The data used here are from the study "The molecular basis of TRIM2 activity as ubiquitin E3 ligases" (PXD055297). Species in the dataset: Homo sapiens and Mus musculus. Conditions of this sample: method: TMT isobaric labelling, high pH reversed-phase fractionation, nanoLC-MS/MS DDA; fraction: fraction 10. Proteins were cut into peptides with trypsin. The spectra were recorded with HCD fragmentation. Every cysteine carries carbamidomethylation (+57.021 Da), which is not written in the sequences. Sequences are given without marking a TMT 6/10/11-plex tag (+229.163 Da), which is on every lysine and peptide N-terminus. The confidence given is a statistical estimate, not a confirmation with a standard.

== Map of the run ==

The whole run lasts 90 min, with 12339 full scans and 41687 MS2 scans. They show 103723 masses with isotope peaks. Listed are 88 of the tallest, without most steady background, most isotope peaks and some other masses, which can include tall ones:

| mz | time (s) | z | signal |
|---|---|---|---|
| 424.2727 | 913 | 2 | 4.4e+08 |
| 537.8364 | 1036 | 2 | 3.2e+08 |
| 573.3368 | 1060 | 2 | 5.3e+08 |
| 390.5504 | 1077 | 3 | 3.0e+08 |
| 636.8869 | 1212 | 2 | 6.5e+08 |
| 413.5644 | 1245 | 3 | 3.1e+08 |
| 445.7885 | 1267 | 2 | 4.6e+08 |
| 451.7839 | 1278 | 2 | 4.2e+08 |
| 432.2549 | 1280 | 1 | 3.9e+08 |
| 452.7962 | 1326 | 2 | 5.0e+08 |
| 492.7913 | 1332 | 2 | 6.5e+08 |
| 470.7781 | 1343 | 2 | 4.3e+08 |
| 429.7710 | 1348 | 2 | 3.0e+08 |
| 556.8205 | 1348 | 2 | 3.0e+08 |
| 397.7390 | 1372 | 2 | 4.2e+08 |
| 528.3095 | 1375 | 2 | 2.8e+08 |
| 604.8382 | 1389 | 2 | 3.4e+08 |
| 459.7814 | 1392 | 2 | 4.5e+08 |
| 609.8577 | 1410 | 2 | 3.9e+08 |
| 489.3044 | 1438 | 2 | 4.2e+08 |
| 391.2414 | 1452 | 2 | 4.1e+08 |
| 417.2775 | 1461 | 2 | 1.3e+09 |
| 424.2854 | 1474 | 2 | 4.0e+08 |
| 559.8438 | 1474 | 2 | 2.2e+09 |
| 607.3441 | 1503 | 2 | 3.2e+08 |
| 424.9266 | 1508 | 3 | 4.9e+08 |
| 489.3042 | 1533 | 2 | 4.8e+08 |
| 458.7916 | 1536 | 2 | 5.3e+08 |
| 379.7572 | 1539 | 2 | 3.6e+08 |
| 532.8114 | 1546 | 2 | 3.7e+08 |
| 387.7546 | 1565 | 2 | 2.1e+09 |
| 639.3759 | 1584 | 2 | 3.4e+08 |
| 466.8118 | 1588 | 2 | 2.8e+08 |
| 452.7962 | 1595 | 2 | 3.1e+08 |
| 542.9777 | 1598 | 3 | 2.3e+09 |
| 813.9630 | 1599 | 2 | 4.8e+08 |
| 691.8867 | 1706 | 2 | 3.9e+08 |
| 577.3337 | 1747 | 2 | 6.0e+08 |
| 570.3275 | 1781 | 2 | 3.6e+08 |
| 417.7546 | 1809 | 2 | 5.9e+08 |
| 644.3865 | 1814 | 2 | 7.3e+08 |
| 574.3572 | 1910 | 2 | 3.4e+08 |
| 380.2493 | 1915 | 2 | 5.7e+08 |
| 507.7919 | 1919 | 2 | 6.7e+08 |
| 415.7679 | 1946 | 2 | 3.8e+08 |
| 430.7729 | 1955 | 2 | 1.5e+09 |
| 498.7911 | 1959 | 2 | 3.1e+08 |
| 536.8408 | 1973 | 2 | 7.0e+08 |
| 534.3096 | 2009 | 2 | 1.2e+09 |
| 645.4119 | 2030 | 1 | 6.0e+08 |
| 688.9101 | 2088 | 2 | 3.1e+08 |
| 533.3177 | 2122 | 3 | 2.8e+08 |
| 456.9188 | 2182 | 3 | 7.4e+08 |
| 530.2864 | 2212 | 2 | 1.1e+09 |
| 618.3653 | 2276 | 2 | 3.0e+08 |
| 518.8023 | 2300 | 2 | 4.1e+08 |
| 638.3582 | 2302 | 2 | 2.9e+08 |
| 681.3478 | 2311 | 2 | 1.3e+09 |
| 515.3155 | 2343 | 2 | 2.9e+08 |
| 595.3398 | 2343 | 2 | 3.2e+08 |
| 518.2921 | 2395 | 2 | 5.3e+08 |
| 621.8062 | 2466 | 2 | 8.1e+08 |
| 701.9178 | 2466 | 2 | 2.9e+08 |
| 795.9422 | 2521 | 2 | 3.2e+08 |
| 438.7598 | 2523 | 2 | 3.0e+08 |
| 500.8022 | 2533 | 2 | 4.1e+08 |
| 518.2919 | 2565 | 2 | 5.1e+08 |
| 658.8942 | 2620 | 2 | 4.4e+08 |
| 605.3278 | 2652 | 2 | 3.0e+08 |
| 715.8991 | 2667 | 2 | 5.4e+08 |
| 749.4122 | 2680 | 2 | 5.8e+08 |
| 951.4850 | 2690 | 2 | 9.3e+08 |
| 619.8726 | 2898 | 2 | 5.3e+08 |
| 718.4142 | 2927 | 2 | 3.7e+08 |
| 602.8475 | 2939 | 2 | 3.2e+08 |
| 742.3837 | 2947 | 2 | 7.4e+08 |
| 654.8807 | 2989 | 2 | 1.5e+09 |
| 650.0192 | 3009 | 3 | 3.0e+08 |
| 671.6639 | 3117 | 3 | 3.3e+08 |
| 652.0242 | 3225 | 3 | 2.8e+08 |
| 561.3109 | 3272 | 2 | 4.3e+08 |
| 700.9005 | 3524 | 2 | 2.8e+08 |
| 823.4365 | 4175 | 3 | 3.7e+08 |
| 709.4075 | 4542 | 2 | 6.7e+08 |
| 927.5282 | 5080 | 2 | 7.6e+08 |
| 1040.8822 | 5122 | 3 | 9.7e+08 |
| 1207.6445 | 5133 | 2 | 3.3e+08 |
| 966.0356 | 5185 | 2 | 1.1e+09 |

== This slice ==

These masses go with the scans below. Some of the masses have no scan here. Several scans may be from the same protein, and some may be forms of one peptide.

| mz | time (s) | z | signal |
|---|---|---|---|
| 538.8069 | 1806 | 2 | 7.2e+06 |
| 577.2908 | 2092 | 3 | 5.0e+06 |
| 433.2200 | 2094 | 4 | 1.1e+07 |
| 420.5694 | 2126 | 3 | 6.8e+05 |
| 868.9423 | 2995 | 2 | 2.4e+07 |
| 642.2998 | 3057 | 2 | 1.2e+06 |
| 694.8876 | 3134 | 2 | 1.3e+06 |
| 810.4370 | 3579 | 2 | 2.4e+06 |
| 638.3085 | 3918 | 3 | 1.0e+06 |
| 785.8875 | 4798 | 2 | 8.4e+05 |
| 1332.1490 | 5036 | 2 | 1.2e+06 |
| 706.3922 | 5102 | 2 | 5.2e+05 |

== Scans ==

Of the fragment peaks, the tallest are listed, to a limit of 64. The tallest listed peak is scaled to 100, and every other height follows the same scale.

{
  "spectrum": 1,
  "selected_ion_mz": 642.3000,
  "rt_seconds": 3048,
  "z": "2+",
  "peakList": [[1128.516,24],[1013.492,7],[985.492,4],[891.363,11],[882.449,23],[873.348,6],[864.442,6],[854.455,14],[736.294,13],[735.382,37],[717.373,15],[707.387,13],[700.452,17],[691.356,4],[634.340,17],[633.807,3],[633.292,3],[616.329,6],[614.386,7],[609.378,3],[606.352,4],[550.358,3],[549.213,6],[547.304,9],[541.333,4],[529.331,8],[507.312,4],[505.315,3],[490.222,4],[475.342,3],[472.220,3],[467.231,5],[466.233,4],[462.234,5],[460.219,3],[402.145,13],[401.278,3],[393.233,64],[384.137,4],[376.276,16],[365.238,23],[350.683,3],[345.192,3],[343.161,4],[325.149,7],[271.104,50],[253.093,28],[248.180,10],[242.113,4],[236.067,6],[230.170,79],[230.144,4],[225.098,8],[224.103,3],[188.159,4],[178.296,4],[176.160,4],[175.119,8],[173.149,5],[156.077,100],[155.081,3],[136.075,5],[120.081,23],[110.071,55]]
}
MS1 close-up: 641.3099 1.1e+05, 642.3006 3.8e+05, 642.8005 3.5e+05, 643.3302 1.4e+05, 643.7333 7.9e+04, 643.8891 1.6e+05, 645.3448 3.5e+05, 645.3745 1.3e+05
Interpreted peaks:
* 110.071 = Imm-H
* 120.081 = Imm-F
* 136.075 = Imm-Y
* 155.081 = int. PG
* 156.077 = y_1
* 224.103 = int. PGS-H2O
* 230.170 = intact tag
* 242.113 = int. PGS
* 253.093 = y_2-H2O
* 271.104 = y_2
* 343.161 = int. PGST
* 365.238 = a_1
* 384.137 = y_3-H2O
* 393.233 = b_1
* 402.145 = y_3
* 547.304 = b_3
* 549.213 = y_4
* 616.329 = b_4-H2O
* 633.292 = prec-H2O++
* 634.340 = b_4
* 707.387 = a_5
* 717.373 = b_5-H2O
* 735.382 = b_5
* 854.455 = a_6
* 864.442 = b_6-H2O
* 873.348 = y_8-H2O
* 882.449 = b_6
* 891.363 = y_8
* 1013.492 = b_7
* 1128.516 = b_8
First choice: YPGSTFMDH, probability 99%

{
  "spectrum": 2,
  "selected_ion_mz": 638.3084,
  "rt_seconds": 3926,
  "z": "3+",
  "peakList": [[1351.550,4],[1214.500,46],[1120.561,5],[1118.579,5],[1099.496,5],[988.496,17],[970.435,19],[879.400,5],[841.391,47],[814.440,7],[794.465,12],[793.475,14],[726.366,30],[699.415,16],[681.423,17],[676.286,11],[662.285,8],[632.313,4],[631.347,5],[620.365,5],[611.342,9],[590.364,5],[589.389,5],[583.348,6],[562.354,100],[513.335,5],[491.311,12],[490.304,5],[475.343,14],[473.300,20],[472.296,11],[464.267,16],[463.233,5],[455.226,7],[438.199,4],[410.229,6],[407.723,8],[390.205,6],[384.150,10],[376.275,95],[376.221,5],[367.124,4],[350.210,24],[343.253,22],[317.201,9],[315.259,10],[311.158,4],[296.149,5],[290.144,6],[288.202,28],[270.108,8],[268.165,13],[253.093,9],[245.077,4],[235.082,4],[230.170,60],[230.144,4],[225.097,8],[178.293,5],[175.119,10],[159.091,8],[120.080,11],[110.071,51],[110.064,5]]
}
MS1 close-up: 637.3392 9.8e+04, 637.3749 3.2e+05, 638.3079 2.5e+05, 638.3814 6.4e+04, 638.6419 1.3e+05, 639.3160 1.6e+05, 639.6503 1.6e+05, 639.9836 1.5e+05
Interpreted peaks:
* 110.071 = Imm-H
* 120.080 = Imm-F
* 159.091 = Imm-W
* 225.097 = int. DH-CO
* 230.170 = intact tag
* 245.077 = int. DE
* 253.093 = int. DH
* 317.201 = b_1
* 350.210 = y_3++
* 376.275 = y_1
* 407.723 = y_4++
* 464.267 = b_2
* 562.354 = y_2
* 583.348 = a_3
* 611.342 = b_3
* 676.286 = b_9++
* 699.415 = y_3
* 726.366 = b_4
* 814.440 = y_4
* 841.391 = b_5
* 970.435 = b_6
* 1214.500 = b_8
* 1351.550 = b_9
First choice: SFFDDEEDHWK, probability 99%

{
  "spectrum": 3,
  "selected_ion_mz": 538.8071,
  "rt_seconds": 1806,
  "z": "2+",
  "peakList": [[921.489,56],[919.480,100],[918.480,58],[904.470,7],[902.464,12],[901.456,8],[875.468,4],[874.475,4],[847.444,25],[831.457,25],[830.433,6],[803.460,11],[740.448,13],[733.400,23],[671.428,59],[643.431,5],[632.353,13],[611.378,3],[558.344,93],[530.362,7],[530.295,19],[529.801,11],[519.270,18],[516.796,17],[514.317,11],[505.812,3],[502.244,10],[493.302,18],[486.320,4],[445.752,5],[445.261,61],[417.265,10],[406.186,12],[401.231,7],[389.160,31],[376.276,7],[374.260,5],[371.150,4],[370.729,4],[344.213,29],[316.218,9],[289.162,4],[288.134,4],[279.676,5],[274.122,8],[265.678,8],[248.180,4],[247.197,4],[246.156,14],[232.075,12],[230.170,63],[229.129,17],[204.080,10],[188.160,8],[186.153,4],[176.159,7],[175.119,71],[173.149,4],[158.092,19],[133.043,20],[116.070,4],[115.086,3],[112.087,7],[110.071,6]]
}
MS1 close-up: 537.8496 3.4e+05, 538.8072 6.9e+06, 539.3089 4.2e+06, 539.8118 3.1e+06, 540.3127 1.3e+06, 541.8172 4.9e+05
Interpreted peaks:
* 112.087 = Imm-R-NH3
* 133.043 = Imm-C(cam)
* 158.092 = y_1-NH3
* 175.119 = y_1
* 204.080 = int. CA-CO
* 229.129 = y_2-NH3
* 230.170 = intact tag
* 232.075 = int. CA
* 246.156 = y_2
* 274.122 = int. IC
* 316.218 = a_1
* 344.213 = b_1
* 389.160 = y_3-NH3
* 406.186 = y_3
* 417.265 = a_2
* 445.261 = b_2
* 502.244 = y_4-NH3
* 519.270 = y_4
* 529.801 = prec-H2O++
* 530.295 = prec-NH3++
* 558.344 = b_3
* 632.353 = y_5
* 643.431 = a_4
* 671.428 = b_4
* 733.400 = y_6
* 803.460 = a_5
* 831.457 = b_5
First choice: NTIICAR, probability 99%

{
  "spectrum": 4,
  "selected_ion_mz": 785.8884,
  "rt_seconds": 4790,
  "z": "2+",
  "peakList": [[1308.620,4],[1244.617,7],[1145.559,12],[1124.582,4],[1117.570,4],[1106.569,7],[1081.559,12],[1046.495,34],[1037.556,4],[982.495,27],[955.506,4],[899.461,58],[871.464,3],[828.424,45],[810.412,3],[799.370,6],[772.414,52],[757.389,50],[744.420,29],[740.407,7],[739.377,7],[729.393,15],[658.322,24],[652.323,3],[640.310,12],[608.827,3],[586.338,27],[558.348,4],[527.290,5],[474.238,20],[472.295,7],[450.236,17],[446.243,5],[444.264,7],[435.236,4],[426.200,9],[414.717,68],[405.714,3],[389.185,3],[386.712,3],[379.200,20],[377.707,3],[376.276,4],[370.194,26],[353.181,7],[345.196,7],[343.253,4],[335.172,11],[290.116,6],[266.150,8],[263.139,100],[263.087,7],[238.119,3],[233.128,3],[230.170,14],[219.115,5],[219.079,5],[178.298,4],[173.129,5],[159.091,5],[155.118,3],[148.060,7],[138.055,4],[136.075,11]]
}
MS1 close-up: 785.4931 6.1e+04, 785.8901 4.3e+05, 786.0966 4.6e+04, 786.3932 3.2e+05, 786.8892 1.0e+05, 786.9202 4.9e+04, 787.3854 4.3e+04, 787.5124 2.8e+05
Interpreted peaks:
* 136.075 = Imm-Y
* 219.079 = int. AM(+15.99)
* 230.170 = intact tag
* 263.139 = y_2
* 290.116 = int. AAM(+15.99)
* 345.196 = b_1
* 389.185 = int. VAAM(+15.99)
* 426.200 = y_3
* 446.243 = a_2
* 474.238 = b_2
* 640.310 = b_4-H2O
* 658.322 = b_4
* 729.393 = a_5
* 739.377 = b_5-H2O
* 757.389 = b_5
* 810.412 = b_6-H2O
* 828.424 = b_6
* 871.464 = a_7
* 899.461 = b_7
* 982.495 = b_8-CH4SO
* 1046.495 = b_8
* 1081.559 = b_9-CH4SO
* 1117.570 = a_9
* 1145.559 = b_9
* 1308.620 = b_10
First choice: DEPSVAAM(+15.99)VYPF, probability 99%

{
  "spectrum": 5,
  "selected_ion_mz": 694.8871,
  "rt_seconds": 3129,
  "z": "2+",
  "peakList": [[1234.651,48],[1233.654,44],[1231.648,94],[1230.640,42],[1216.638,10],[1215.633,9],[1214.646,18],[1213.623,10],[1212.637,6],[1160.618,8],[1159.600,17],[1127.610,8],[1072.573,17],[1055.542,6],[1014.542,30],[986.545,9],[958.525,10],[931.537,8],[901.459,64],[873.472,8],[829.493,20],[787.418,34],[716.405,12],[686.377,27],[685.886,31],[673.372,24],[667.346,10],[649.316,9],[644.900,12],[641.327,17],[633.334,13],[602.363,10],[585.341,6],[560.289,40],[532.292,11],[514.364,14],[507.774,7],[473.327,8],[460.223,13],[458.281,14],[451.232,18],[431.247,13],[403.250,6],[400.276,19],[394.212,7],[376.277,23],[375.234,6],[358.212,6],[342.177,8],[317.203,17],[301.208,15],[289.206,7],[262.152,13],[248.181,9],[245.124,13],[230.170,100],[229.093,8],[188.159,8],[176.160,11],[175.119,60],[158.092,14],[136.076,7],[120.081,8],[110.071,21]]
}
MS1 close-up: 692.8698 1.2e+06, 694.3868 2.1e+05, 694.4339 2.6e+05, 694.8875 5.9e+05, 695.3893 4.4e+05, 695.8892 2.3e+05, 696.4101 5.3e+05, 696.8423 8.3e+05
Interpreted peaks:
* 158.092 = y_1-NH3
* 175.119 = y_1
* 229.093 = int. NN
* 230.170 = intact tag
* 245.124 = y_2-NH3
* 262.152 = y_2
* 289.206 = a_1
* 317.203 = b_1
* 342.177 = int. LNN
* 358.212 = y_3-NH3
* 375.234 = y_3
* 403.250 = a_2
* 431.247 = b_2
* 532.292 = a_3
* 560.289 = b_3
* 585.341 = y_5-NH3
* 602.363 = y_5
* 673.372 = b_4
* 685.886 = prec-H2O++
* 686.377 = prec-NH3++
* 716.405 = y_6
* 787.418 = b_5
* 829.493 = y_7
* 901.459 = b_6
* 958.525 = y_8
* 986.545 = a_7
* 1014.542 = b_7
* 1055.542 = y_9-NH3
* 1072.573 = y_9
* 1214.646 = b_9
First choice: SNELNNIISR, probability 99%

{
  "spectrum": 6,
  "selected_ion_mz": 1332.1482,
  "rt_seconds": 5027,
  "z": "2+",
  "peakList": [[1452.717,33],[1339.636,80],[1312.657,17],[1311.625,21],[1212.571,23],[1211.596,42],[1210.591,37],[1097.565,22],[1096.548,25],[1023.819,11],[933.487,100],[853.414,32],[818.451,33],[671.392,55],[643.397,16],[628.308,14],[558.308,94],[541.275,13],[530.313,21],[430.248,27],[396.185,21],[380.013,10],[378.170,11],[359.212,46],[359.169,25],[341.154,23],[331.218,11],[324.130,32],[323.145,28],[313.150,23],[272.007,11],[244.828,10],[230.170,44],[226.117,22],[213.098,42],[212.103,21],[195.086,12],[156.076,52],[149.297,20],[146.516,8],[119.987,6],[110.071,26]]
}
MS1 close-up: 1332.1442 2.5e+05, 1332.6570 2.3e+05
Interpreted peaks:
* 110.071 = Imm-H
* 156.076 = y_1
* 195.086 = y_2-H2O
* 212.103 = int. PN
* 213.098 = y_2
* 226.117 = int. PQ
* 230.170 = intact tag
* 313.150 = int. PQS
* 323.145 = y_3-H2O
* 324.130 = y_3-NH3
* 331.218 = a_1
* 341.154 = y_3
* 359.169 = int. PNF
* 359.212 = b_1
* 430.248 = b_2
* 530.313 = a_3
* 541.275 = y_5
* 558.308 = b_3
* 628.308 = y_6
* 643.397 = a_4
* 671.392 = b_4
* 818.451 = b_5
* 853.414 = y_8
* 933.487 = b_6
* 1096.548 = b_7
* 1210.591 = b_8
* 1211.596 = b_8 iso1
* 1339.636 = b_9
* 1452.717 = b_10
First choice: EAQIFDYNEIPNFPQSTVQGH, probability 99%

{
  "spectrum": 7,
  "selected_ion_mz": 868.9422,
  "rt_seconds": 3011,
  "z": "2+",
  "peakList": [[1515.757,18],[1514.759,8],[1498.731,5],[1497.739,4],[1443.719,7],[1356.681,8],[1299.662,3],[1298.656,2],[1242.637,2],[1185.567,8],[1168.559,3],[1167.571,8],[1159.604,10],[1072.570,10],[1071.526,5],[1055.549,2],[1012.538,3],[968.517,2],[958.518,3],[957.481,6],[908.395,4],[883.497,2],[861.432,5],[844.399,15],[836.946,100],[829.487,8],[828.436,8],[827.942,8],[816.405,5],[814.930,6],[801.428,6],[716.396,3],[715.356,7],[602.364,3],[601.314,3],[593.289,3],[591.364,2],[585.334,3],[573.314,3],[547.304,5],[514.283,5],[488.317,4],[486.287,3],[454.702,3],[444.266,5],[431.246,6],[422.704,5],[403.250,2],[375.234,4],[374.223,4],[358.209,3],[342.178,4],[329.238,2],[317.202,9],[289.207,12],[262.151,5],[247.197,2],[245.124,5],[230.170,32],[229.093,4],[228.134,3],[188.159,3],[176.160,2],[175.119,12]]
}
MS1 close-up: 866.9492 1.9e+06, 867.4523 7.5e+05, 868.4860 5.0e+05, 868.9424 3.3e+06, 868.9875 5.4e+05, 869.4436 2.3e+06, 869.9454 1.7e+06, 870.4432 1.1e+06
Against scan 5, this peptide measures about 348.11 Da heavier. Shared peaks include that scan's b_1, y_1, y_2, y_3, y_5, y_6, y_7 and y_9. Moved by the same mass: that scan's b_3 to 908.395 (b_7 here).
Interpreted peaks:
* 175.119 = y_1
* 230.170 = intact tag
* 245.124 = y_2-NH3
* 262.151 = y_2
* 289.207 = a_1
* 317.202 = b_1
* 342.178 = int. LNN
* 358.209 = y_3-NH3
* 374.223 = b_2
* 375.234 = y_3
* 403.250 = a_3
* 431.246 = b_3
* 488.317 = y_4
* 514.283 = b_4-CH4SO
* 585.334 = y_5-NH3
* 601.314 = b_5-CH4SO
* 602.364 = y_5
* 715.356 = b_6-CH4SO
* 716.396 = y_6
* 829.487 = y_7
* 836.946 = prec-CH4SO++
* 844.399 = b_7-CH4SO
* 908.395 = b_7
* 957.481 = b_8-CH4SO
* 1055.549 = y_9-NH3
* 1071.526 = b_9-CH4SO
* 1072.570 = y_9
* 1159.604 = y_10
* 1185.567 = b_10-CH4SO
* 1242.637 = y_11-CH4SO
* 1298.656 = b_11-CH4SO
* 1299.662 = y_12-CH4SO
* 1356.681 = y_13-CH4SO
First choice: SGGM(+15.99)SNELNNIISR, probability 99%

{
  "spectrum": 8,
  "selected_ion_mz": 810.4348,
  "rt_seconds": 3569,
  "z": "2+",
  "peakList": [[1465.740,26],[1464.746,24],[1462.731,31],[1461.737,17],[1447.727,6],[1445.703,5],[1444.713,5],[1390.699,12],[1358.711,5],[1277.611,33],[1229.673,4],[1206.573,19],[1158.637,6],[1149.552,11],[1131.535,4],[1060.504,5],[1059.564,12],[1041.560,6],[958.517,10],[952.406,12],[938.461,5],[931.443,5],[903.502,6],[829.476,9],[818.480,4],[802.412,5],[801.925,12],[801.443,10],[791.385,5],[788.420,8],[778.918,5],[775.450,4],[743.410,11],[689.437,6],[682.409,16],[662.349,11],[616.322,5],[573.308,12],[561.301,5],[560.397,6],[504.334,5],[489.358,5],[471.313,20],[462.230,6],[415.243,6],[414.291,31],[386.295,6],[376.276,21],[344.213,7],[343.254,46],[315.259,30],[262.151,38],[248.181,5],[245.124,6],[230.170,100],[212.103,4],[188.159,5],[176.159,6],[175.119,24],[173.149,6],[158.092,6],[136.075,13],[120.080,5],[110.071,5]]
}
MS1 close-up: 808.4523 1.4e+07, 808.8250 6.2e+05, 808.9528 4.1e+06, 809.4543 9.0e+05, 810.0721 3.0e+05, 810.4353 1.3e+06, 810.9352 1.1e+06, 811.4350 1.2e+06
Interpreted peaks:
* 120.080 = Imm-F
* 158.092 = y_1-NH3
* 175.119 = y_1
* 212.103 = int. PN
* 230.170 = intact tag
* 245.124 = y_2-NH3
* 262.151 = y_2
* 315.259 = a_1
* 343.254 = b_1
* 386.295 = a_2
* 414.291 = b_2
* 462.230 = y_4
* 471.313 = b_3
* 561.301 = y_5
* 662.349 = y_6
* 682.409 = b_5
* 791.385 = y_7
* 801.925 = prec-NH3++
* 829.476 = b_6
* 938.461 = y_8
* 958.517 = b_7
* 1041.560 = b_8-H2O
* 1059.564 = b_8
* 1131.535 = y_10-H2O
* 1149.552 = y_10
* 1158.637 = b_9
* 1206.573 = y_11
* 1229.673 = b_10
* 1277.611 = y_12
* 1358.711 = b_11
First choice: LAGPNFETVAESR, probability 99%

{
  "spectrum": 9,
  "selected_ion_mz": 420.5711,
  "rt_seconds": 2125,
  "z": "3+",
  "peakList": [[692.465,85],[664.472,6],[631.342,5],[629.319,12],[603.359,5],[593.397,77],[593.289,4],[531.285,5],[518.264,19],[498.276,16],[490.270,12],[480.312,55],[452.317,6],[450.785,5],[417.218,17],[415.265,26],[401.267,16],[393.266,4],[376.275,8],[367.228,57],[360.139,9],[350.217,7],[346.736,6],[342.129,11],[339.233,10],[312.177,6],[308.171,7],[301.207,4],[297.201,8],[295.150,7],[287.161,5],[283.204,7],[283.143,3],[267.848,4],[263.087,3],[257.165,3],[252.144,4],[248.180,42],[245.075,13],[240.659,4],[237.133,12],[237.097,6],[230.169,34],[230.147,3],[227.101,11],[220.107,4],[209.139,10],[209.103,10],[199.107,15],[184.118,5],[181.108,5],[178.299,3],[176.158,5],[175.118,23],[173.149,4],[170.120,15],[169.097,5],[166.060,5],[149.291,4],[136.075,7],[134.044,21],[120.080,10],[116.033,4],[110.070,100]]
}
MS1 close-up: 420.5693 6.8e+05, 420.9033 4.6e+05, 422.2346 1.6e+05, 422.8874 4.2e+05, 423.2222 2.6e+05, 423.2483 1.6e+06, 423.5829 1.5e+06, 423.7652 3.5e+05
Interpreted peaks:
* 110.070 = Imm-H
* 116.033 = y_1-H2O
* 134.044 = y_1
* 169.097 = int. AP
* 181.108 = int. HA-CO
* 184.118 = b_1++
* 199.107 = int. PE-CO
* 209.103 = int. HA
* 209.139 = int. VH-CO
* 227.101 = int. PE
* 230.169 = intact tag
* 237.133 = int. VH
* 240.659 = b_2++
* 245.075 = y_2-H2O
* 263.087 = y_2
* 297.201 = b_3++
* 308.171 = int. VHA
* 339.233 = a_1
* 342.129 = y_3-H2O
* 346.736 = b_4++
* 350.217 = int. LVH
* 360.139 = y_3
* 367.228 = b_1
* 415.265 = b_5++
* 450.785 = b_6++
* 452.317 = a_2
* 480.312 = b_2
* 593.397 = b_3
* 664.472 = a_4
* 692.465 = b_4
First choice: HLLVHAPED, probability 99%

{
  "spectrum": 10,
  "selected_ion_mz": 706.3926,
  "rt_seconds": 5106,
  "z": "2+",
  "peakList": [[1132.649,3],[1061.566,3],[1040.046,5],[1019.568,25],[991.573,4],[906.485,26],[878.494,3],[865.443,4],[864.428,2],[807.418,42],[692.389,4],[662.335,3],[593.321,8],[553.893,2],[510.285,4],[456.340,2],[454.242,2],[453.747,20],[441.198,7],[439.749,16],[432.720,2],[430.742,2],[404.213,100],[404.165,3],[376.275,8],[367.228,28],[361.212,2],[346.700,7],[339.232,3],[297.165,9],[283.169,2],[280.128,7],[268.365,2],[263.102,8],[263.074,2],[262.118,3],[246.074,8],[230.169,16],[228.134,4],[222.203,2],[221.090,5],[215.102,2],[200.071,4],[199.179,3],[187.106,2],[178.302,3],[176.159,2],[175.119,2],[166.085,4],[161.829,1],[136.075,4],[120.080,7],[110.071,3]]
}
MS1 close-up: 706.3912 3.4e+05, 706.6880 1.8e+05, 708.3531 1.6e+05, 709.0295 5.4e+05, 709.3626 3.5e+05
Interpreted peaks:
* 110.071 = Imm-H
* 120.080 = Imm-F
* 166.085 = y_1
* 187.106 = int. VD-CO
* 215.102 = int. VD
* 228.134 = int. IN
* 230.169 = intact tag
* 262.118 = y_2-H2O
* 263.102 = y_2-NH3
* 280.128 = y_2
* 339.232 = a_1
* 367.228 = b_1
* 404.213 = b_5++
* 441.198 = int. PEVD
* 453.747 = b_6++
* 510.285 = b_7++
* 593.321 = b_3
* 692.389 = b_4
* 807.418 = b_5
* 878.494 = a_6
* 906.485 = b_6
* 991.573 = a_7
* 1019.568 = b_7
* 1132.649 = b_8
First choice: HPEVDVLINF, probability 99%

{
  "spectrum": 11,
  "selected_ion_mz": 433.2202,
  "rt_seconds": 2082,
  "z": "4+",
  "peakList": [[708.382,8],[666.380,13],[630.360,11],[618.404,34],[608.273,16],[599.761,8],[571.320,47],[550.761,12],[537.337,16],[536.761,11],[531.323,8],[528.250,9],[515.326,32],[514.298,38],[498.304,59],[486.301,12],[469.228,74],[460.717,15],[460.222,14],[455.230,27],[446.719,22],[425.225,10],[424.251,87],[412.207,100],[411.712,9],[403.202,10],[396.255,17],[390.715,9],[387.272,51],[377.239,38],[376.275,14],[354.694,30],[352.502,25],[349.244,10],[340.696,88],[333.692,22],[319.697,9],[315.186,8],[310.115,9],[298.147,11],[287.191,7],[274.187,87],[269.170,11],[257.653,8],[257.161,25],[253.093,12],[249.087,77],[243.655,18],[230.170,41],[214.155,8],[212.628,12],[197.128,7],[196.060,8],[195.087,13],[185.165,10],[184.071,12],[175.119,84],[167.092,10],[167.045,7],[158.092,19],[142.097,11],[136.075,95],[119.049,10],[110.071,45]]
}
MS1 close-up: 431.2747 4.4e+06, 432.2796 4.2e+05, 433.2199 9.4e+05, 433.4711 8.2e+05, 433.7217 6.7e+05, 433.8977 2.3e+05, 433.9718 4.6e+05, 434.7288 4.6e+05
Interpreted peaks:
* 110.071 = Imm-H
* 136.075 = Imm-Y
* 158.092 = y_1-NH3
* 167.092 = int. HG-CO
* 175.119 = y_1
* 195.087 = int. HG
* 230.170 = intact tag
* 253.093 = int. HD
* 257.161 = y_2-NH3
* 257.653 = b_2++
* 274.187 = y_2
* 310.115 = int. GHD
* 349.244 = a_1
* 354.694 = b_4++
* 377.239 = b_1
* 387.272 = y_3
* 403.202 = b_5-H2O++
* 412.207 = b_5++
* 460.222 = b_6-H2O++
* 460.717 = b_6-NH3++
* 469.228 = b_6++
* 486.301 = a_2
* 498.304 = y_4-NH3
* 514.298 = b_2
* 515.326 = y_4
* 550.761 = b_7++
* 571.320 = b_3
* 599.761 = b_8-NH3++
* 608.273 = b_8++
* 630.360 = y_5
* 708.382 = b_4
First choice: FHGHDNYDQLVR, probability 99%

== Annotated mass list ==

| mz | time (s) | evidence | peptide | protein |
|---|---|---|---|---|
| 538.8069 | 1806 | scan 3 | NTIICAR | Acly |
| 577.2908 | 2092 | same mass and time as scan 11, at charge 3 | FHGHDNYDQLVR | Csnk2a1 |
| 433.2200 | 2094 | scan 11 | FHGHDNYDQLVR | Csnk2a1 |
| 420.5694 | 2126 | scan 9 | HLLVHAPED | Acly |
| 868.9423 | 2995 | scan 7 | SGGM(+15.99)SNELNNIISR | Acly |
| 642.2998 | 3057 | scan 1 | YPGSTFMDH | Acly |
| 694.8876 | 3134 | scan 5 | SNELNNIISR | Acly |
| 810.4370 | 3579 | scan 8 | LAGPNFETVAESR | Pnp |
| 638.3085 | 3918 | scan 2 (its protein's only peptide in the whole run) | SFFDDEEDHWK | Kif3b (rests on one peptide) |
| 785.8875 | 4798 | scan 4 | DEPSVAAM(+15.99)VYPF | Acly |
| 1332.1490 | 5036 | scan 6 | EAQIFDYNEIPNFPQSTVQGH | Pnp |
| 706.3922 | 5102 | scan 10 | HPEVDVLINF | Acly |

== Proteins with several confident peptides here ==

- Scans 1, 3, 4, 5, 7, 9 and 10: 7 peptides of ATP-citrate synthase (Acly, Q91V92). These scans cover residues 168-176, 512-523, 553-562, 653-666, 682-690 and 899-905 of its 1091 residues.
- Scans 6 and 8: 2 peptides of Purine nucleoside phosphorylase (Pnp, P23492). These scans cover residues 44-64 and 195-207 of its 289 residues.